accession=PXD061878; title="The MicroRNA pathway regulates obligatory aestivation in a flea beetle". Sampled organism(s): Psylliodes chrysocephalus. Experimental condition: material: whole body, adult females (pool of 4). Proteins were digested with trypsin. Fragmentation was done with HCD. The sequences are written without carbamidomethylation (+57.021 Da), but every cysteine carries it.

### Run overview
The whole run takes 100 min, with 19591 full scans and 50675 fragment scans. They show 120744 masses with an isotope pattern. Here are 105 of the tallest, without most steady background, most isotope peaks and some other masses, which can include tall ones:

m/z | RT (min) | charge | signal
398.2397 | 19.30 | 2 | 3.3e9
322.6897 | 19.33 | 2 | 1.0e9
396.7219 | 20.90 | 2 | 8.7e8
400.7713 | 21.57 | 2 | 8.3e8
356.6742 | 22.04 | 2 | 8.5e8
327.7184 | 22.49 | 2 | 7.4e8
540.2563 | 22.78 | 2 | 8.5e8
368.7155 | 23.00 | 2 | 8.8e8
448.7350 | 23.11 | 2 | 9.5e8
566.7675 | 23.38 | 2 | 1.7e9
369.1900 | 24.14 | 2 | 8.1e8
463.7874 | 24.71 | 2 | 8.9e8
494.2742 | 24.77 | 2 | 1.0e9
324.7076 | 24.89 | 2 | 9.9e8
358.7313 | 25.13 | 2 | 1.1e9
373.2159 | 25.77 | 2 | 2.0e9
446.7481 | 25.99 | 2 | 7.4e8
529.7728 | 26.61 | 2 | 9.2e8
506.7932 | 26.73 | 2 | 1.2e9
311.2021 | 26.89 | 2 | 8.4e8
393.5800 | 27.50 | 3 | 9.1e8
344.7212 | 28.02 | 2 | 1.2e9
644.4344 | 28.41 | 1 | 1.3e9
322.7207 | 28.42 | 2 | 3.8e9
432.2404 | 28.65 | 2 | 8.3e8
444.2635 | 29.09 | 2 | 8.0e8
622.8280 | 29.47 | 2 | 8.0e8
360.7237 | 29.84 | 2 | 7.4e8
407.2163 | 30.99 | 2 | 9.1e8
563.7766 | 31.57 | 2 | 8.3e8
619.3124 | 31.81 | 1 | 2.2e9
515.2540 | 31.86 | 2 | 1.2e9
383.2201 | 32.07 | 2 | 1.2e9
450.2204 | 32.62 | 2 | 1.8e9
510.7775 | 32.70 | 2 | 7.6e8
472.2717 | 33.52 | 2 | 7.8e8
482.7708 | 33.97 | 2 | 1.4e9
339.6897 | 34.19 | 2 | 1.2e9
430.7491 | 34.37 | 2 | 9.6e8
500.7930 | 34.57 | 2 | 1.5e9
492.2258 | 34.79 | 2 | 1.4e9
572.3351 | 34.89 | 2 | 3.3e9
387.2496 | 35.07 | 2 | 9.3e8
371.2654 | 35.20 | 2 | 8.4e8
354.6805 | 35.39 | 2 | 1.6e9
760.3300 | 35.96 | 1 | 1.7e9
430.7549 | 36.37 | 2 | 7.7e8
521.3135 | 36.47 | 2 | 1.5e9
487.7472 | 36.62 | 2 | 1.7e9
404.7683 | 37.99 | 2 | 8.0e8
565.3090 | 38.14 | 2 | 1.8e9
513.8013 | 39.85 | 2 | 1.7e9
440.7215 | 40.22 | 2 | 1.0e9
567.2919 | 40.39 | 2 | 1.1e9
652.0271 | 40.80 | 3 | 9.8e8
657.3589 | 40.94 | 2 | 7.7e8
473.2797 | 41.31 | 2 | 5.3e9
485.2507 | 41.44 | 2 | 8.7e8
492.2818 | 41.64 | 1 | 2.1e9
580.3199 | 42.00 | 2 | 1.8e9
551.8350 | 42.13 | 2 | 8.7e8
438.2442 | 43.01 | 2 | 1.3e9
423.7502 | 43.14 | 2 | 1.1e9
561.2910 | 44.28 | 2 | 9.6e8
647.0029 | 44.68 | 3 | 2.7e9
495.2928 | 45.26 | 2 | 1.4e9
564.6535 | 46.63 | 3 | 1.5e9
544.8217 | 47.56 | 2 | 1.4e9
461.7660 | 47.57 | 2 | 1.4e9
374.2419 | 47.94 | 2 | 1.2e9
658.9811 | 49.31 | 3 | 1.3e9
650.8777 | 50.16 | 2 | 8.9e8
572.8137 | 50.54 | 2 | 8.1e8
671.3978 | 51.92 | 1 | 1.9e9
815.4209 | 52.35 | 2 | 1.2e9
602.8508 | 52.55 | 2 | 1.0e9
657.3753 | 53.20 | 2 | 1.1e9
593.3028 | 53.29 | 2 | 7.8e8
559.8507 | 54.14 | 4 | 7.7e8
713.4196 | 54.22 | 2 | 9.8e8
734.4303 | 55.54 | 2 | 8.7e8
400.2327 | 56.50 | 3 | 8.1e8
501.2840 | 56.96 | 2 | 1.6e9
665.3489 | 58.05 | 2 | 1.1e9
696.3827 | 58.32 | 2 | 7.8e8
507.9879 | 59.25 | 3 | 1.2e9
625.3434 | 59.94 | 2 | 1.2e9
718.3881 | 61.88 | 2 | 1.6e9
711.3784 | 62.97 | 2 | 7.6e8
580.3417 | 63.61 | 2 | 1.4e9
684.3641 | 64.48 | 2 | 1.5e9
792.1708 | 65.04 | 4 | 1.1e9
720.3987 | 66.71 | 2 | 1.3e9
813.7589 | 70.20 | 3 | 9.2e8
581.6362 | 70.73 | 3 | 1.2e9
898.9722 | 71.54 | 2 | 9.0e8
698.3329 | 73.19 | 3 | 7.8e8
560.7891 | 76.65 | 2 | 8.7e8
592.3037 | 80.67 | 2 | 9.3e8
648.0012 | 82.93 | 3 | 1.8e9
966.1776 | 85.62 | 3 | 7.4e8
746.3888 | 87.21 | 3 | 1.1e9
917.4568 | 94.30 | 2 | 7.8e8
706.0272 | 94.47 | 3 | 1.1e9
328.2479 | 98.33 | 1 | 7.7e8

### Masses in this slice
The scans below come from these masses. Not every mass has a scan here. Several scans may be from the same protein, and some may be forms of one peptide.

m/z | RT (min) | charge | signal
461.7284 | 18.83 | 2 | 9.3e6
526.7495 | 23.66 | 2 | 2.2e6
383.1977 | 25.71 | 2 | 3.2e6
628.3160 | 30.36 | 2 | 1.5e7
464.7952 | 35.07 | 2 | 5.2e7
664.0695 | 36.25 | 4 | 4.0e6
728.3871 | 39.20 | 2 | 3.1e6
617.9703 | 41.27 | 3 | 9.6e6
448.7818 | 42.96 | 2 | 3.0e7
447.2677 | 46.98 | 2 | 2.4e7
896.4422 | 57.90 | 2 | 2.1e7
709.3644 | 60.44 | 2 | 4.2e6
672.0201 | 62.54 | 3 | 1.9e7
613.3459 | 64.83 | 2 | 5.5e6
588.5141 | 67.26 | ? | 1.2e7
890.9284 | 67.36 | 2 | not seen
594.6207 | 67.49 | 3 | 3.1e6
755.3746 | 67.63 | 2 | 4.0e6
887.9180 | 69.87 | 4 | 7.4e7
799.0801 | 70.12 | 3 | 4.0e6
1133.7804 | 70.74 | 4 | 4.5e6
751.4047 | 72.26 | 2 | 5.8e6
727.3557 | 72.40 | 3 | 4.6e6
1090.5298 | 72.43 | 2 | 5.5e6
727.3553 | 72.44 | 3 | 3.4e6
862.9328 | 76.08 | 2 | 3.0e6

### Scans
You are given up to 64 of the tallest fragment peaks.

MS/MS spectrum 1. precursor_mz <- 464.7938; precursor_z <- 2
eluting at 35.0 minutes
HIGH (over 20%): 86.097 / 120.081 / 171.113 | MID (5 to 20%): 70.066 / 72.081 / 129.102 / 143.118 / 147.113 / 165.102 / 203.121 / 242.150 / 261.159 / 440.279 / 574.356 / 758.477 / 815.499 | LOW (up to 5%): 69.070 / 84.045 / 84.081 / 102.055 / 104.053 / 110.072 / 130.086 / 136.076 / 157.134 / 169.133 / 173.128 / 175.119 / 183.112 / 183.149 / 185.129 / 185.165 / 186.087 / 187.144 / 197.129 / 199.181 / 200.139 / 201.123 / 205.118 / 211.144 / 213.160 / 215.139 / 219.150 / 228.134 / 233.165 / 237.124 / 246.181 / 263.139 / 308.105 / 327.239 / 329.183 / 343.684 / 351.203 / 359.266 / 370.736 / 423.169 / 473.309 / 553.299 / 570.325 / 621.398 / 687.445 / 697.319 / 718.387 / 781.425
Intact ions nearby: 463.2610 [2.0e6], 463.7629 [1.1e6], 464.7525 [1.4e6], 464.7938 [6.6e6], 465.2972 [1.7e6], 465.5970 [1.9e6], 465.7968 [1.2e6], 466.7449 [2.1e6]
Rank 1: IGALTNLVK (99%)
Fragment assignments: 86.097 Imm-L/I; 171.113 b2; 815.499 y8; 242.150 b3; 574.356 y5; 147.113 y1; 72.081 Imm-V; 758.477 y7; 143.118 a2; 129.102 y1-18; 687.445 y6; 329.183 internal-LTN; 246.181 y2; 130.086 y1-17; 84.081 Imm-K-17; 197.129 internal-LT-18; 359.266 y3; 157.134 internal-AL-28; 185.165 internal-LV-28; 215.139 internal-LT; 570.325 b6; 370.736 y7-18(2+); 200.139 internal-NL-28; 213.160 internal-LV; 473.309 y4; 187.144 internal-LT-28; 553.299 b6-17; 185.129 internal-AL; 228.134 internal-NL

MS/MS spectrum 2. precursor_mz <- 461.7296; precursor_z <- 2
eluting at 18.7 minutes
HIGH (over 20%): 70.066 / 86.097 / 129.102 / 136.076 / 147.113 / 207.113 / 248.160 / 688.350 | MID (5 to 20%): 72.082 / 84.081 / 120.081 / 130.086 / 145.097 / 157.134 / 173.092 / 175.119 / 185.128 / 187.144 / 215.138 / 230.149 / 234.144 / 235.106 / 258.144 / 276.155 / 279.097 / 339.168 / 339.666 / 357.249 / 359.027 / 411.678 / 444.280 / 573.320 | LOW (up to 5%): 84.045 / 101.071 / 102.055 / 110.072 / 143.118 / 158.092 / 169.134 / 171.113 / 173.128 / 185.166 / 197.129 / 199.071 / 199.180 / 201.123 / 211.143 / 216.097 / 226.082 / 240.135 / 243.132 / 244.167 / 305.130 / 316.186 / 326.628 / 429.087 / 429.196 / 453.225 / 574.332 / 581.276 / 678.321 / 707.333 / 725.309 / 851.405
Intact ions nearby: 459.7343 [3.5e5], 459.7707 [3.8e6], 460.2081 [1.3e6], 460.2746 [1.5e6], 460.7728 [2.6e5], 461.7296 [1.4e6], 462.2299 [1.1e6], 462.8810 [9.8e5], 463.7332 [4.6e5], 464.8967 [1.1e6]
Rank 1: FSDIPESK (25%); or something else (75%)
Fragment assignments: 207.113 a2; 86.097 Imm-L/I; 688.350 y6; 147.113 y1; 129.102 y1-18; 70.066 Imm-P; 84.081 Imm-K-17; 235.106 b2; 130.086 y1-17; 120.081 Imm-F; 234.144 y2; 573.320 y5; 211.143 internal-IP; 102.055 Imm-E; 84.045 Imm-E-18

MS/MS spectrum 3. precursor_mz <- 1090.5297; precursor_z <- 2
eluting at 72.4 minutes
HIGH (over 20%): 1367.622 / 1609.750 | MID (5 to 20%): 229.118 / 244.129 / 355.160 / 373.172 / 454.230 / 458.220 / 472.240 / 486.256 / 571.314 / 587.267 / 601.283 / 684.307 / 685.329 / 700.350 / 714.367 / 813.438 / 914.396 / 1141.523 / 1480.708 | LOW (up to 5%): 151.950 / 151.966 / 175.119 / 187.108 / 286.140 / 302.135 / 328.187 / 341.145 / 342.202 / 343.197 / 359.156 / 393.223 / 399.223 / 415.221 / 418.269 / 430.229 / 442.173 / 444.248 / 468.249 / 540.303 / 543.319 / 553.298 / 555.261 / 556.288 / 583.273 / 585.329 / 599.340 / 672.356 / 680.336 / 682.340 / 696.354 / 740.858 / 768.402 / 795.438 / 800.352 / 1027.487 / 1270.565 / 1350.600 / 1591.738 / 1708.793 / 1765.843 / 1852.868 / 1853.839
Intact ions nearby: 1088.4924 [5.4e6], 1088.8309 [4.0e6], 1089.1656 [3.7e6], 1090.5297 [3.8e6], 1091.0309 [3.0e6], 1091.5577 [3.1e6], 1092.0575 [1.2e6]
Rank 1: IDVSGVELPENLNDEYFAR (99%)
Fragment assignments: 1367.622 y11; 1609.750 y13; 1480.708 y12; 700.350 b7; 472.240 b5; 373.172 internal-SGVE; 684.307 y11(2+); 685.329 y5; 229.118 b2; 454.230 b5-18; 914.396 y7; 1141.523 y9; 813.438 b8; 571.314 b6; 244.129 internal-VSG; 556.288 y4; 359.156 internal-DVSG; 682.340 b7-18; 341.145 internal-PEN; 1350.600 y11-17; 1765.843 y15; 393.223 y3; 1027.487 y8; 175.119 y1; 1591.738 y13-18; 672.356 a7; 328.187 b3; 286.140 internal-GVE; 1852.868 y16; 1270.565 y10; 399.223 internal-GVEL; 553.298 b6-18; 1708.793 y14; 415.221 b4; 187.108 internal-VS; 740.858 y12(2+); 343.197 internal-VSGV; 444.248 a5; 302.135 internal-DVS; 342.202 internal-VEL; 800.352 y6

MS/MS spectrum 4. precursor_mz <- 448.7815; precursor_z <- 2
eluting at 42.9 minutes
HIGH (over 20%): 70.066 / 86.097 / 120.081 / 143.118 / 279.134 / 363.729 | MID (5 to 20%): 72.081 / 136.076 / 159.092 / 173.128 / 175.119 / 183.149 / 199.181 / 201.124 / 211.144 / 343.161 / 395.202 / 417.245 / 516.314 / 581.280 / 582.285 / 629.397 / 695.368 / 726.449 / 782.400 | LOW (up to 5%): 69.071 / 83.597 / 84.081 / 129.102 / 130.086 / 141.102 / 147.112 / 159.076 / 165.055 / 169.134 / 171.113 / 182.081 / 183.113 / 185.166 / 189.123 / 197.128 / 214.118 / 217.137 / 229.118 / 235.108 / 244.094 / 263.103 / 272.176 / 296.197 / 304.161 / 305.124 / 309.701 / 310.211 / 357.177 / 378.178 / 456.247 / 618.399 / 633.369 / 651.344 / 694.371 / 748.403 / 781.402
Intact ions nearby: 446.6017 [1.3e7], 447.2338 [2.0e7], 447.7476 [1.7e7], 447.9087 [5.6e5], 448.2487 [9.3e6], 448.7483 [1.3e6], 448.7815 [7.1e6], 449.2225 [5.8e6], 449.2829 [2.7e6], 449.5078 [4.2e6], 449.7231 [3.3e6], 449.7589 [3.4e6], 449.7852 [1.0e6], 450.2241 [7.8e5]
Rank 1: GLPLVLER (99%)
Fragment assignments: 86.097 Imm-L/I; 363.729 y6(2+); 70.066 Imm-P; 143.118 a2; 516.314 y4; 183.149 internal-LP-28; 211.144 internal-LP; 72.081 Imm-V; 629.397 y5; 726.449 y6; 175.119 y1; 417.245 y3; 171.113 b2; 310.211 internal-PLV; 304.161 y2

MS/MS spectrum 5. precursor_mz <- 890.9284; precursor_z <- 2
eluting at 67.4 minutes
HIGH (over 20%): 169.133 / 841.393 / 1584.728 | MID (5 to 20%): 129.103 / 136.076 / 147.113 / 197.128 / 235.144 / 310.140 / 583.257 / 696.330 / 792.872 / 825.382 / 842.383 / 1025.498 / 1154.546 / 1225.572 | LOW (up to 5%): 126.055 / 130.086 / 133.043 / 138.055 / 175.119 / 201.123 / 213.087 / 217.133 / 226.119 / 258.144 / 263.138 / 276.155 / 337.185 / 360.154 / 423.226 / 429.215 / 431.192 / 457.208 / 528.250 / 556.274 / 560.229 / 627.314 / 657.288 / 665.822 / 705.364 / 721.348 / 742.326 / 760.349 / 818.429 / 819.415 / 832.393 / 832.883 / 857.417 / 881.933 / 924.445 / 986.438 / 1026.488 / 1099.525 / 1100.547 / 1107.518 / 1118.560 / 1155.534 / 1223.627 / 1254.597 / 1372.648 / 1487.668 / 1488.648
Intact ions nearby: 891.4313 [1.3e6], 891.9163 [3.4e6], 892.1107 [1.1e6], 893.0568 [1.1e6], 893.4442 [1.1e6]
Rank 1: VPPDFAETVELCFEK (99%)
Fragment assignments: 841.393 y14(2+); 1584.728 y13; 169.133 a2; 197.128 b2; 129.103 y1-18; 1154.546 y9; 792.872 y13(2+); 1225.572 y10; 1025.498 y8; 825.382 y6; 147.113 y1; 310.140 internal-PPD; 696.330 y5; 583.257 y4; 1372.648 y11; 423.226 y3; 213.087 internal-PD; 1487.668 y12; 832.393 y14-18(2+); 276.155 y2; 360.154 internal-PDF; 130.086 y1-17; 258.144 y2-18; 657.288 internal-PPDFAE; 457.208 internal-PPDF; 832.883 y14-17(2+); 924.445 y7; 201.123 internal-TV; 881.933 parent-18(2+); 556.274 b5; 627.314 b6; 133.043 Imm-C(cam); 431.192 internal-PDFA; 857.417 b8

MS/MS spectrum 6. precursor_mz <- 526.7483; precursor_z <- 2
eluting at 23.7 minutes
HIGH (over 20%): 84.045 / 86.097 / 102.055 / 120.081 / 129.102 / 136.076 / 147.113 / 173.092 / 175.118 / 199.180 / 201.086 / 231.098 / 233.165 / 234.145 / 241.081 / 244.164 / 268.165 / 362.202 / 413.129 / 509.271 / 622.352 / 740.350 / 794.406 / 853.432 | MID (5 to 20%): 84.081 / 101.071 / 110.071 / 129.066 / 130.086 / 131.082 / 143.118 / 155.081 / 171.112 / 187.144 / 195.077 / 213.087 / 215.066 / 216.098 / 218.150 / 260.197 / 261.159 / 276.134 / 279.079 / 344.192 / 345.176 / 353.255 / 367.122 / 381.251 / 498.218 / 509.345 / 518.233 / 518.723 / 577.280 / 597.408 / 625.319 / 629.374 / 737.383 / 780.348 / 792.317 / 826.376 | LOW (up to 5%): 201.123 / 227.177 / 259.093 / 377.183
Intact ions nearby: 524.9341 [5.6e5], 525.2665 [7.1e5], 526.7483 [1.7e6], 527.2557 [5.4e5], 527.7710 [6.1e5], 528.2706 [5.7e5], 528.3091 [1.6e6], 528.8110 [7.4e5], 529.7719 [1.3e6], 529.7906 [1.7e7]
Rank 1: EEGDIFQSK (99%)
Fragment assignments: 86.097 Imm-L/I; 509.271 y4; 129.102 y1-18; 234.145 y2; 241.081 b2-18; 413.129 b4-18; 120.081 Imm-F; 147.113 y1; 794.406 y7; 233.165 internal-IF-28; 231.098 a2; 102.055 a1; 84.045 Imm-E-18; 362.202 y3; 622.352 y5; 84.081 Imm-K-17; 130.086 y1-17; 216.098 internal-QS; 518.233 parent-17(2+); 261.159 internal-IF; 101.071 Imm-Q; 345.176 y3-17; 344.192 y3-18; 276.134 internal-FQ; 737.383 y6; 259.093 b2

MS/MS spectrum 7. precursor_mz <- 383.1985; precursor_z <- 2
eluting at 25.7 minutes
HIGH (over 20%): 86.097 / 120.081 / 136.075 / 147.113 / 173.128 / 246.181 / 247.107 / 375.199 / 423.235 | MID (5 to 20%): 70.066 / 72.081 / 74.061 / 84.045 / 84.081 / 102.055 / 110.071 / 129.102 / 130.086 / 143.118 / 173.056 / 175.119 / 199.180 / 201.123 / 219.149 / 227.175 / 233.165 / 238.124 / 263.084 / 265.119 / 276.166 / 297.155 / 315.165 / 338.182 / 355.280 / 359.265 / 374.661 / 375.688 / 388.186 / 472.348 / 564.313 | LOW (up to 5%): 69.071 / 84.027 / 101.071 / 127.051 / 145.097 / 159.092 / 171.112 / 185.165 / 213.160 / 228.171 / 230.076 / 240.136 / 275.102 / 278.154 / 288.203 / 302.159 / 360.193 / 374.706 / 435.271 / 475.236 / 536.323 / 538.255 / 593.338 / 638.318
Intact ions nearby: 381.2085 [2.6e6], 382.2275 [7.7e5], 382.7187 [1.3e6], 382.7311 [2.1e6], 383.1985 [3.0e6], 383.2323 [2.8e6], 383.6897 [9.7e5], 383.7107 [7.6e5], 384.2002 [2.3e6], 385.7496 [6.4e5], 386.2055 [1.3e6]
Rank 1: unknown

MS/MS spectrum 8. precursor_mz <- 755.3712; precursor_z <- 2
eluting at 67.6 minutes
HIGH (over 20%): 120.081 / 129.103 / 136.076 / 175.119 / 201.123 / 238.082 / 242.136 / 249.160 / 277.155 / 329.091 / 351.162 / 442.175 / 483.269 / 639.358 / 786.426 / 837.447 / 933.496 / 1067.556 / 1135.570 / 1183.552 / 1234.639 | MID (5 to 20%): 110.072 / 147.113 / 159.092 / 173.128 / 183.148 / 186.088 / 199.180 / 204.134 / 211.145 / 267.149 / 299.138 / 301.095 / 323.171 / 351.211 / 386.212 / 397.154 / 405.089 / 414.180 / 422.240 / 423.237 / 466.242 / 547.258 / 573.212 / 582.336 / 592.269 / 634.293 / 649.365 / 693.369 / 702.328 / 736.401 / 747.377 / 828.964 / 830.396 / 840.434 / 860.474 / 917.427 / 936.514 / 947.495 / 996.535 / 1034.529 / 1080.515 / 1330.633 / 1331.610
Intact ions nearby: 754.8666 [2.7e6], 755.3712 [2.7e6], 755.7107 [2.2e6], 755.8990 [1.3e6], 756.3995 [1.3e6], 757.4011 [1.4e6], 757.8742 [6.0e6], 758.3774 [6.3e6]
Rank 1: no reliable match
Several fragments fit a peptide of similar m/z: LYVTSSLLSAWDR, 2+, precursor 755.90. Ions: 175.119 y1; 277.155 b2; 634.293 y5; 747.377 y6; 947.495 y8; 1034.529 y9; 1135.570 y10; 1234.639 y11

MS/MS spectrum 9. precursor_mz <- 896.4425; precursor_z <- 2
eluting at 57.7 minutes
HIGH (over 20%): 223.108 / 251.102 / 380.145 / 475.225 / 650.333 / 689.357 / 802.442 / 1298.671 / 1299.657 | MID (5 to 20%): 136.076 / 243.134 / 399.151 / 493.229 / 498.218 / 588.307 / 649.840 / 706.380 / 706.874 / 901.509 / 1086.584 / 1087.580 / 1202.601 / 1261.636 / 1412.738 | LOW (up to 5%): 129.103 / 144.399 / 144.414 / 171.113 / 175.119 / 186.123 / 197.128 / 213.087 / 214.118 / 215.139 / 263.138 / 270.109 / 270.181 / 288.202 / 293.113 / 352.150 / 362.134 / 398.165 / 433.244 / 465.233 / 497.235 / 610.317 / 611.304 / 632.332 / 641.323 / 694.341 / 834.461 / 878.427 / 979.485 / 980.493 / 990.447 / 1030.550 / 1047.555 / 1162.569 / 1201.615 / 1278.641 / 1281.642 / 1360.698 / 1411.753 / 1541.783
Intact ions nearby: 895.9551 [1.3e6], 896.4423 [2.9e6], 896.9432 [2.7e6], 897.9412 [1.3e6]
Rank 1: unidentified

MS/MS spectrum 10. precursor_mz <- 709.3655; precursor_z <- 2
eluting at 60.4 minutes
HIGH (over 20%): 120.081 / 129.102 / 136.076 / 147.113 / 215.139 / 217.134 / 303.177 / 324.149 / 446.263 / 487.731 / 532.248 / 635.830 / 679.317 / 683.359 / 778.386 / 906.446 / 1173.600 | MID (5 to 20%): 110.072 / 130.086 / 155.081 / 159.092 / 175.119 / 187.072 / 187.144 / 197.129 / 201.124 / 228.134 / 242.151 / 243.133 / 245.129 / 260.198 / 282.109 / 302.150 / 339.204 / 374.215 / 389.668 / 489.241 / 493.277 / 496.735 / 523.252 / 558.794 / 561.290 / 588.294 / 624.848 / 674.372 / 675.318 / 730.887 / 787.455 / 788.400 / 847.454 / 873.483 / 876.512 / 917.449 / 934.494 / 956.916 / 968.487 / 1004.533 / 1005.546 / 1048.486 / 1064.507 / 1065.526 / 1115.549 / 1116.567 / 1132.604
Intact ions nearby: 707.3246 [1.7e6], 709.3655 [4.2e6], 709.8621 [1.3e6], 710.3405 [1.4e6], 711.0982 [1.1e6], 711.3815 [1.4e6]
Rank 1: FPGPLQVFGGDQR (99%)
Fragment assignments: 303.177 y2; 635.830 y12(2+); 120.081 Imm-F; 679.317 y6; 1173.600 y11; 778.386 y7; 217.134 a2; 532.248 y5; 906.446 y8; 175.119 y1; 155.081 internal-PG; 1115.549 b11; 242.151 internal-LQ; 245.129 b2; 558.794 y10(2+); 339.204 internal-PLQ; 228.134 internal-QV; 302.150 b3; 493.277 internal-PGPLQ

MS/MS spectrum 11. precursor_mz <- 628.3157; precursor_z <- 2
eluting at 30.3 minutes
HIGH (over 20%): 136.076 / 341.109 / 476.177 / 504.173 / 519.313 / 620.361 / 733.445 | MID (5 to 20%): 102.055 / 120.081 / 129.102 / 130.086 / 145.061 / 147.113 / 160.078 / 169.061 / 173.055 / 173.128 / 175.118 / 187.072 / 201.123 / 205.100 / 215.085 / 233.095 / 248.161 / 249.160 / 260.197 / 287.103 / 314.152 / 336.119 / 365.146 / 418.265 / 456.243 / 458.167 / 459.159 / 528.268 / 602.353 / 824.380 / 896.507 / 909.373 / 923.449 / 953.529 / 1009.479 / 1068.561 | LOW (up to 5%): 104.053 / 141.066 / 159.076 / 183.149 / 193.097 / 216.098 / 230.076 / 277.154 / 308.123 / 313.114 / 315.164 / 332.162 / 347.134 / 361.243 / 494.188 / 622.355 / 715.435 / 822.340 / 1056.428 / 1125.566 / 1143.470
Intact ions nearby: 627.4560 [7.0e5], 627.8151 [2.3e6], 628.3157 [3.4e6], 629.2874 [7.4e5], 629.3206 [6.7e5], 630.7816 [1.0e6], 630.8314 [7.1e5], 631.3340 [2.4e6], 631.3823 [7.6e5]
Rank 1: none found

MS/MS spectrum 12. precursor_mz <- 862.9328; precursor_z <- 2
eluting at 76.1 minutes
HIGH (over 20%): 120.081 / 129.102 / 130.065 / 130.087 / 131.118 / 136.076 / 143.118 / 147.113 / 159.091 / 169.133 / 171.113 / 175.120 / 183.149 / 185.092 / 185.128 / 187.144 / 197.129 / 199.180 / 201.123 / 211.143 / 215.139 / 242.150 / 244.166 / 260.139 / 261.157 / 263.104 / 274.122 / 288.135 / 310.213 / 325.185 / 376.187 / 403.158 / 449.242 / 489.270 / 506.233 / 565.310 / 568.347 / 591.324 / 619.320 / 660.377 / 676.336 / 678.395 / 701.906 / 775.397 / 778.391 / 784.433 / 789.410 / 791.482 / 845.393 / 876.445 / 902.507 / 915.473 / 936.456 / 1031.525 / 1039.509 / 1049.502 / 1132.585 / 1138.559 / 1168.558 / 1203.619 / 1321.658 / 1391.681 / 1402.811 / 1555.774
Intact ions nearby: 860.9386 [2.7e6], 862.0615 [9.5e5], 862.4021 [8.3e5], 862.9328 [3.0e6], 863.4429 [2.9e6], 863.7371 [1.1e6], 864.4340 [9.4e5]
Rank 1: AVYGMATELESILGDR (99%)
Fragment assignments: 136.076 Imm-Y; 1132.585 y10; 143.118 a2; 1203.619 y11; 936.456 b9; 171.113 b2; 175.120 y1; 1031.525 y9; 660.377 y6; 1391.681 y13; 902.507 y8; 789.410 y7

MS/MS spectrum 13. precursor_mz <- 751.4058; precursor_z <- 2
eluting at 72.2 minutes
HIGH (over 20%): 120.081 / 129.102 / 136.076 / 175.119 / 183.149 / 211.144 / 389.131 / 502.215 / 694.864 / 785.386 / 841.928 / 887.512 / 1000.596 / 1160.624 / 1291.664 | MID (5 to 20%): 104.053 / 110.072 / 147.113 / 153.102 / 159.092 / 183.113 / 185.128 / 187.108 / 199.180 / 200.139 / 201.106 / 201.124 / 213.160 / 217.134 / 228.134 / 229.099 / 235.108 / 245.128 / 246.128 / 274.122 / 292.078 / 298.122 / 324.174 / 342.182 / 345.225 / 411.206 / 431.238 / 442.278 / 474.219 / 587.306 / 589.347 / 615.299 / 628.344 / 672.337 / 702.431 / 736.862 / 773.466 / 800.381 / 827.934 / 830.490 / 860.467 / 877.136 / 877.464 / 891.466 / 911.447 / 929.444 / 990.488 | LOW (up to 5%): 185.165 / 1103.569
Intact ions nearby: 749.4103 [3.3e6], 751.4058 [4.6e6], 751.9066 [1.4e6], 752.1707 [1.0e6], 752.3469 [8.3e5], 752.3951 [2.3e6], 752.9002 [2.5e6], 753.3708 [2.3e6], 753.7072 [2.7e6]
Rank 1: LPMCIGGAIFGPLR (99%)
Fragment assignments: 887.512 y9; 694.864 y13(2+); 1160.624 y11; 1000.596 y10; 211.144 b2; 389.131 internal-PMC; 183.149 a2; 1291.664 y12; 502.215 b4; 120.081 Imm-F; 175.119 y1; 228.134 internal-IGG; 589.347 y5; 830.490 y8; 201.106 internal-PM-28; 229.099 internal-PM; 442.278 y4; 587.306 a5; 702.431 y6; 474.219 a4; 292.078 internal-MC; 246.128 internal-CI-28; 104.053 Imm-M; 615.299 b5; 342.182 b3; 324.174 b3-18; 773.466 y7; 800.381 b8; 185.128 internal-AI; 274.122 internal-CI

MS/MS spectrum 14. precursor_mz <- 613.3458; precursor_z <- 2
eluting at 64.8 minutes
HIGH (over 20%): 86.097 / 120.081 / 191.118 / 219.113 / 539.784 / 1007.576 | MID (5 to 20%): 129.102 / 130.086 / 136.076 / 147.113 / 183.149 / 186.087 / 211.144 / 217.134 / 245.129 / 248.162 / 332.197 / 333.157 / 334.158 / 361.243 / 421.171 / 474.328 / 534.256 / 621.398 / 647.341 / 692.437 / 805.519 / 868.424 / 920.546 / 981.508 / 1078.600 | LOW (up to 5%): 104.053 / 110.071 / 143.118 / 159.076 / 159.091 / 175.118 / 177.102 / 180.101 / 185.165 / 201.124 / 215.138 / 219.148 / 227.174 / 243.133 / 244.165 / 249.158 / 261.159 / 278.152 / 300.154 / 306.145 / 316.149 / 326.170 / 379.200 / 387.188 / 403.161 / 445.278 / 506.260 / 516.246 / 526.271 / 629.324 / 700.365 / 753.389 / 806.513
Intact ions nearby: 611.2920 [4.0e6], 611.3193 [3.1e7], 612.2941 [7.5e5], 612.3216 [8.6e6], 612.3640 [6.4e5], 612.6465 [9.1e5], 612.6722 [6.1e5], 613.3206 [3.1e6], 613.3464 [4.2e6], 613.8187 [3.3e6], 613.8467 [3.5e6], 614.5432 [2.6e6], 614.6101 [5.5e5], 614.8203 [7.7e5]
Rank 1: FASDIAFLITK (99%)
Fragment assignments: 120.081 Imm-F; 191.118 a2; 219.113 b2; 86.097 Imm-L/I; 1007.576 y9; 692.437 y6; 147.113 y1; 248.162 y2; 129.102 y1-18; 621.398 y5; 361.243 y3; 421.171 b4; 805.519 y7; 130.086 y1-17; 332.197 internal-IAF; 534.256 b5; 474.328 y4; 920.546 y8; 215.138 internal-IT; 278.152 a3; 403.161 b4-18; 387.188 internal-ASDI; 306.145 b3; 316.149 internal-SDI; 261.159 internal-FL; 445.278 internal-IAFL; 300.154 internal-DIA; 506.260 a5; 516.246 b5-18; 227.174 internal-LI; 159.076 internal-AS

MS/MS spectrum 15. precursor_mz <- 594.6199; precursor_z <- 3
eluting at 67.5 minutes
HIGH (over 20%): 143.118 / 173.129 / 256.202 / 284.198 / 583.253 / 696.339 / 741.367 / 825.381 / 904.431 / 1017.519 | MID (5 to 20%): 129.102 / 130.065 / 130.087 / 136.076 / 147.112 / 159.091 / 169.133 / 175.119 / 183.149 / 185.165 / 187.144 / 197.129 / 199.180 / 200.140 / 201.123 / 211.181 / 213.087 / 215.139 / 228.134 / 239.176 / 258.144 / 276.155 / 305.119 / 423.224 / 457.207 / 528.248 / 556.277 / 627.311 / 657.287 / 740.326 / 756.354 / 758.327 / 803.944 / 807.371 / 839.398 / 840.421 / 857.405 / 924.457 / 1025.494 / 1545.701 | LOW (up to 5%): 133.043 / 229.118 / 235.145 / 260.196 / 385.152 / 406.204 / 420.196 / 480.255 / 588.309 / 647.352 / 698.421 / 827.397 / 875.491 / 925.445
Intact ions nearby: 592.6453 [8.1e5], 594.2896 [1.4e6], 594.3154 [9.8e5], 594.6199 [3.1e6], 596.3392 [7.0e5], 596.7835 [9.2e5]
Rank 1: VPPDFAETVELCFEK selected as M+1 (99%)
Fragment assignments: 825.381 y6; 696.339 y5; 583.253 y4; 839.398 b8-18; 129.102 y1-18; 197.129 b2; 423.224 y3; 169.133 a2; 657.287 internal-PPDFAE; 627.311 b6; 756.354 b7; 857.405 b8; 147.112 y1; 924.457 y7; 556.277 b5; 528.248 internal-PPDFA; 130.087 y1-17; 276.155 y2; 457.207 internal-PPDF; 807.371 y6-18; 258.144 y2-18; 1025.494 y8; 133.043 Imm-C(cam)

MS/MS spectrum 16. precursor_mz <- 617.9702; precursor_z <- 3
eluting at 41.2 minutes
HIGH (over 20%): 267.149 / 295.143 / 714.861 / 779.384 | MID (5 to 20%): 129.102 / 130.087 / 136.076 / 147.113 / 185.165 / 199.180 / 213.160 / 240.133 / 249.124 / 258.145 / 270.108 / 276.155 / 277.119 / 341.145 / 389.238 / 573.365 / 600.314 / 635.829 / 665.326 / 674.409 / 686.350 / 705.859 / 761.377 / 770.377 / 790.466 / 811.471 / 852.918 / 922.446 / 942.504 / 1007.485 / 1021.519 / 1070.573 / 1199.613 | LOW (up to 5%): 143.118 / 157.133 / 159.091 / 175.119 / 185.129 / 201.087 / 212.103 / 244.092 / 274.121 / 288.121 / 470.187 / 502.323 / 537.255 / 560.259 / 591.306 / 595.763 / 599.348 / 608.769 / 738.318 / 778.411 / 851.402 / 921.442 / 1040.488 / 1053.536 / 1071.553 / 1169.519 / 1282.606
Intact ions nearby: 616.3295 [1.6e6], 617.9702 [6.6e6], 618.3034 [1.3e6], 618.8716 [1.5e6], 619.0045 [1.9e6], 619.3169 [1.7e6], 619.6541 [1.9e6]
Rank 1: FFEGTAEQMHTALIEK (99%)
Fragment assignments: 267.149 a2; 295.143 b2; 714.861 y13(2+); 779.384 y14(2+); 770.377 y14-18(2+); 276.155 y2; 258.145 y2-18; 147.113 y1; 129.102 y1-18; 811.471 y7; 942.504 y8; 635.829 y11(2+); 674.409 y6; 389.238 y3; 130.087 y1-17; 249.124 internal-FE-28; 277.119 internal-FE; 1070.573 y9; 705.859 y13-18(2+); 686.350 y12(2+); 600.314 y10(2+); 852.918 y15(2+); 1199.613 y10; 573.365 y5; 270.108 internal-EGT-18; 502.323 y4; 591.306 y10-18(2+); 185.129 internal-AL; 201.087 internal-AE; 1053.536 y9-17; 157.133 internal-AL-28; 288.121 internal-EGT

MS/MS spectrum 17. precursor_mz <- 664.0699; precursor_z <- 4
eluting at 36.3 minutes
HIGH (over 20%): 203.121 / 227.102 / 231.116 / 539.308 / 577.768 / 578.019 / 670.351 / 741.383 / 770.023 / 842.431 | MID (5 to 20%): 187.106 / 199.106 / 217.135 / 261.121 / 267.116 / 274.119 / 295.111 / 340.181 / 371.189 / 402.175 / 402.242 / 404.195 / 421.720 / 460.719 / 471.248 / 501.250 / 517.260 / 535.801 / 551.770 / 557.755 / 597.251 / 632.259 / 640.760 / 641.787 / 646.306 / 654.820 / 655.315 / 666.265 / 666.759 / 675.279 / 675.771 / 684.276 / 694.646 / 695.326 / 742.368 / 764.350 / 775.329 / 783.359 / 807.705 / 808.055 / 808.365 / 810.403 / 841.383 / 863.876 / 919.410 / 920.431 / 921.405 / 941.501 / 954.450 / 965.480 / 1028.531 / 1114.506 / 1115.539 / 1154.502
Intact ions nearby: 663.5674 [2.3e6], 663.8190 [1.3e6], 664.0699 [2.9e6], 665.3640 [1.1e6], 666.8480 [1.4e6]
Rank 1: VMLPEIQNHAECNSSVTAMHNLR selected as M+2 (90%); or VMLPEIQN(deam)HAECNSSVTAMHNLR selected as M+1 (5%)
The extra dalton could be deamidation or an isotope peak.
Fragment assignments for the leading candidate: 231.116 b2; 203.121 a2; 842.431 y7; 770.023 y20(3+); 741.383 y6; 539.308 y4; 578.019 y20(4+)+i; 670.351 y5; 577.768 y20(4+); 227.102 internal-PE; 941.501 y8; 1028.531 y9; 421.720 y7(2+); 695.326 y12(2+); 402.242 y3; 199.106 internal-PE-28; 694.646 y18(3+); 187.106 internal-SV; 371.189 y6(2+); 863.876 y15(2+); 807.705 y21(3+); 471.248 y8(2+)

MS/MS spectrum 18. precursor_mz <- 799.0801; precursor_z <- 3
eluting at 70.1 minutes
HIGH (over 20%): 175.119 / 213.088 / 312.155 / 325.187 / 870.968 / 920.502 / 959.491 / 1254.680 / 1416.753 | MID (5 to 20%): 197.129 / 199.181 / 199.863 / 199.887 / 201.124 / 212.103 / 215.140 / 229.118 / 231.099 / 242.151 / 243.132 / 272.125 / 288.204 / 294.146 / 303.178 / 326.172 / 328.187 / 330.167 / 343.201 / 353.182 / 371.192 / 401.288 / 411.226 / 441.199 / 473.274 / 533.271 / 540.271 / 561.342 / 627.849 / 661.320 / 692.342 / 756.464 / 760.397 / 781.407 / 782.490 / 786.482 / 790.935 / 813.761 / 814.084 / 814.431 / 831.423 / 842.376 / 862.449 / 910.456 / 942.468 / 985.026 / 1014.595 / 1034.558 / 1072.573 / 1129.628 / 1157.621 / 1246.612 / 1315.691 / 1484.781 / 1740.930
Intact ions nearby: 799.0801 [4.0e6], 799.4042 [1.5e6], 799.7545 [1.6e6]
Rank 1: EAAVVDPVEPDTVLQAVQTEGAR selected as M+1 (99%)
Fragment assignments: 312.155 internal-VDP; 959.491 y9; 175.119 y1; 1254.680 y12-18; 831.423 y8; 760.397 y7; 661.320 y6; 1072.573 y10; 627.849 y12-18(2+); 371.192 b4; 272.125 b3; 411.226 internal-VVDP; 242.151 internal-AAV; 441.199 internal-DPVE; 353.182 b4-18; 303.178 y3; 533.271 y5; 781.407 b8; 910.456 b9; 326.172 internal-PVE; 942.468 y9-17; 1484.781 y14

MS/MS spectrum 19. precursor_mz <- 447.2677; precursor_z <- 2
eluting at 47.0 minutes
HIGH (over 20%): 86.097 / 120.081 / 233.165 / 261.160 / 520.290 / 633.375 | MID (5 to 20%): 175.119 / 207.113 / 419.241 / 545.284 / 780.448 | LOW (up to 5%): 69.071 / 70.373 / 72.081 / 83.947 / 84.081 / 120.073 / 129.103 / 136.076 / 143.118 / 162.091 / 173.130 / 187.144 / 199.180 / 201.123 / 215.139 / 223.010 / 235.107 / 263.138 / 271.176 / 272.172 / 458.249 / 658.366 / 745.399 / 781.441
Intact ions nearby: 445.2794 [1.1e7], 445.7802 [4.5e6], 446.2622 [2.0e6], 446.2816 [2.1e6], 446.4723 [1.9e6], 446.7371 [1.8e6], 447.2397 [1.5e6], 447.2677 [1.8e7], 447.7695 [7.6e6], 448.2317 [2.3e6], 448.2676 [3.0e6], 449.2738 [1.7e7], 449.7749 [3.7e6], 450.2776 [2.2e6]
Rank 1: IFITMIR (99%)
Fragment assignments: 86.097 Imm-L/I; 233.165 a2; 120.081 Imm-F; 633.375 y5; 520.290 y4; 261.160 b2; 780.448 y6; 175.119 y1; 419.241 y3; 271.176 y2-17; 215.139 internal-IT; 187.144 internal-IT-28
Probably co-isolated: FSISWPR, 2+, precursor 446.74. Ions: 235.107 b2; 272.172 y2; 458.249 y3; 545.284 y4; 658.366 y5; 745.399 y6

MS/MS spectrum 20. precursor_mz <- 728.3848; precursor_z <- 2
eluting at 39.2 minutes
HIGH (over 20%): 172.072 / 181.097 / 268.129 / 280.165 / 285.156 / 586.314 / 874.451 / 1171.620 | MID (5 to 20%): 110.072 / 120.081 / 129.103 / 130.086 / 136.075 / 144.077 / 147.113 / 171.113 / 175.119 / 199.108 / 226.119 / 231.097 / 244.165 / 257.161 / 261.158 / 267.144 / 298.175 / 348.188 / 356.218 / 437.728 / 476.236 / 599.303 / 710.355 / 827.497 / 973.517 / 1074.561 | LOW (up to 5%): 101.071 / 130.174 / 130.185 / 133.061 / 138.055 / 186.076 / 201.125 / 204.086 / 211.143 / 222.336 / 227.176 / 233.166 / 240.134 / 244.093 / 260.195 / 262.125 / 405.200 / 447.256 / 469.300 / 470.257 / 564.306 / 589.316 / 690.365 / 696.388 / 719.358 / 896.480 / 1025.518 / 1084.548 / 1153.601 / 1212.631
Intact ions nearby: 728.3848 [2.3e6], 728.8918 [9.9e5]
Rank 1: NGLPTVPSTIAEEK (90%)
Fragment assignments: 1171.620 y11; 285.156 b3; 874.451 y8; 172.072 b2; 586.314 y11(2+); 268.129 b3-17; 280.165 internal-PTV-18; 181.097 internal-PT-18; 129.103 y1-18; 199.108 internal-PT; 267.144 b3-18; 298.175 internal-PTV; 973.517 y9; 144.077 a2; 171.113 internal-GL; 1074.561 y10; 257.161 a3; 476.236 y4; 147.113 y1; 437.728 y8(2+); 599.303 internal-PSTIAE; 130.086 y1-17; 1153.601 y11-18; 201.125 internal-TV; 589.316 y5; 690.365 y6; 470.257 internal-PSTIA; 405.200 y3; 211.143 internal-LP

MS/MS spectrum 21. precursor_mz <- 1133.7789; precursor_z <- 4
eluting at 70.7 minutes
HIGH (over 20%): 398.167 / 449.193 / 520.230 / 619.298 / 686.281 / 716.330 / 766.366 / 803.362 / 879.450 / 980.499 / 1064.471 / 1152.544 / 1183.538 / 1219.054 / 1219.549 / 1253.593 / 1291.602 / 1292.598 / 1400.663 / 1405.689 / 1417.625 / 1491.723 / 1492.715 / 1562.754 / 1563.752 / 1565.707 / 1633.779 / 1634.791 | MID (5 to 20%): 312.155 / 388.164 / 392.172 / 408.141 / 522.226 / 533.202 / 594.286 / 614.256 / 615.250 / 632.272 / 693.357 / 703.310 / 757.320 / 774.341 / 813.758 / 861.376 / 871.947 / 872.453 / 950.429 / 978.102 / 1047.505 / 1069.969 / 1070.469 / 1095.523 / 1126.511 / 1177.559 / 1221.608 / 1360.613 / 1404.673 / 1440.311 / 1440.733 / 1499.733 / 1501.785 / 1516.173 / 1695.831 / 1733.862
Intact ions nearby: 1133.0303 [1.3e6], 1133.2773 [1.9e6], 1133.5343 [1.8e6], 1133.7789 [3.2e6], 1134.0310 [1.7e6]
Rank 1: VQCIFTPCHTTGHICYYLNAPGQDPVVFTGDTLFVAGCGR selected as M+3 (40%); or VQCIFTPCHTTGHICYYLNAPGQ(deam)DPVVFTGDTLFVAGCGR selected as M+2 (40%); or VQCIFTPCHTTGHICYYLN(deam)APGQDPVVFTGDTLFVAGCGR selected as M+2 (10%)
The extra dalton could be deamidation or an isotope peak.
Fragment assignments for the leading candidate: 1219.549 b20(2+)+i; 766.366 y7; 398.167 internal-PGQD; 520.230 y5; 449.193 y4; 1219.054 b20(2+); 1152.544 y11; 1400.663 y13; 619.298 y6; 1253.593 y12; 1417.625 b24(2+); 980.499 y9; 879.450 y8; 1183.538 b19(2+); 1070.469 b17(2+)+i; 1095.523 y10; 1499.733 y14; 594.286 internal-PGQDPV; 1126.511 b18(2+); 388.164 b3; 392.172 y3; 312.155 internal-DPV; 1069.969 b17(2+)

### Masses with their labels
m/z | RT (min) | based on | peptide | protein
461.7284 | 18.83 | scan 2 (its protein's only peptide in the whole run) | FSDIPESK (only a guess) | UDP-glucuronosyltransferase (A0A9P0CNK2), if the peptide is right (rests on one peptide)
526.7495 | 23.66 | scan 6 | EEGDIFQSK | 60S ribosomal protein L6 (A0A9P0D5C6)
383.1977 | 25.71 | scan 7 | unknown | -
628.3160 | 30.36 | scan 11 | unknown | -
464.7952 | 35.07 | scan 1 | IGALTNLVK | hydroxyacylglutathione hydrolase (A0A9P0CLF1)
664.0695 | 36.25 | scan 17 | VMLPEIQNHAECNSSVTAMHNLR selected as M+2 | hydroxyacylglutathione hydrolase (A0A9P0CLF1)
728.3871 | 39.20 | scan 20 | NGLPTVPSTIAEEK | hydroxyacylglutathione hydrolase (A0A9P0CLF1)
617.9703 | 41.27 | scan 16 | FFEGTAEQMHTALIEK | hydroxyacylglutathione hydrolase (A0A9P0CLF1)
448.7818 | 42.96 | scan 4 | GLPLVLER | Uncharacterized protein (A0A9P0CIP7)
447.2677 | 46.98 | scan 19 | IFITMIR | Uncharacterized protein (A0A9P0CIP7)
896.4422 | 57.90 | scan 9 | unknown | -
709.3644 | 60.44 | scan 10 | FPGPLQVFGGDQR | hydroxyacylglutathione hydrolase (A0A9P0CLF1)
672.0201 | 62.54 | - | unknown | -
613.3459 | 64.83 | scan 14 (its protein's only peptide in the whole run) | FASDIAFLITK | Uncharacterized protein (A0A9P0CJQ0) (rests on one peptide)
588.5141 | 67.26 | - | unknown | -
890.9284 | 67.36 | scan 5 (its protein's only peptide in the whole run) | VPPDFAETVELCFEK | Amino acid transporter transmembrane domain-containing protein (A0A9P0CFM4) (rests on one peptide)
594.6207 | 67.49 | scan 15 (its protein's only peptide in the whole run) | VPPDFAETVELCFEK selected as M+1 | Amino acid transporter transmembrane domain-containing protein (A0A9P0CFM4) (rests on one peptide)
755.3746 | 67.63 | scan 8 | unknown | -
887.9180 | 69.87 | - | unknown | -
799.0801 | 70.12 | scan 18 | EAAVVDPVEPDTVLQAVQTEGAR selected as M+1 | hydroxyacylglutathione hydrolase (A0A9P0CLF1)
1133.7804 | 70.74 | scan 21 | VQCIFTPCHTTGHICYYLNAPGQDPVVFTGDTLFVAGCGR selected as M+3 (uncertain) | hydroxyacylglutathione hydrolase (A0A9P0CLF1)
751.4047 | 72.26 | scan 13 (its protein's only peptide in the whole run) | LPMCIGGAIFGPLR | Ubiquinone biosynthesis protein COQ4 homolog, mitochondrial (A0A9P0CLX9) (rests on one peptide)
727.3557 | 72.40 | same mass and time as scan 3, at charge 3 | IDVSGVELPENLNDEYFAR | 60S ribosomal protein L6 (A0A9P0D5C6)
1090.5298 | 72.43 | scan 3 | IDVSGVELPENLNDEYFAR | 60S ribosomal protein L6 (A0A9P0D5C6)
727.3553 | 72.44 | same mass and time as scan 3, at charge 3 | IDVSGVELPENLNDEYFAR | 60S ribosomal protein L6 (A0A9P0D5C6)
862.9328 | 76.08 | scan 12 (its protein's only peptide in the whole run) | AVYGMATELESILGDR | Glycerate kinase (A0A9P0GDM2) (rests on one peptide)

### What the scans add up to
- Scans 1, 10, 16, 17, 18, 20 and 21: 7 peptides of hydroxyacylglutathione hydrolase (PSYICH_LOCUS1822, A0A9P0CLF1). These scans cover residues 70-92, 116-137, 149-204, 251-264 and 272-294 of its 302 residues.
- Scans 3 and 6: 2 peptides of 60S ribosomal protein L6 (PSYICH_LOCUS9809, A0A9P0D5C6). These scans cover residues 173-191 and 200-208 of its 263 residues.
- Scans 4 and 19: 2 peptides of Uncharacterized protein (PSYICH_LOCUS2424, A0A9P0CIP7). These scans cover residues 119-133 of its 233 residues.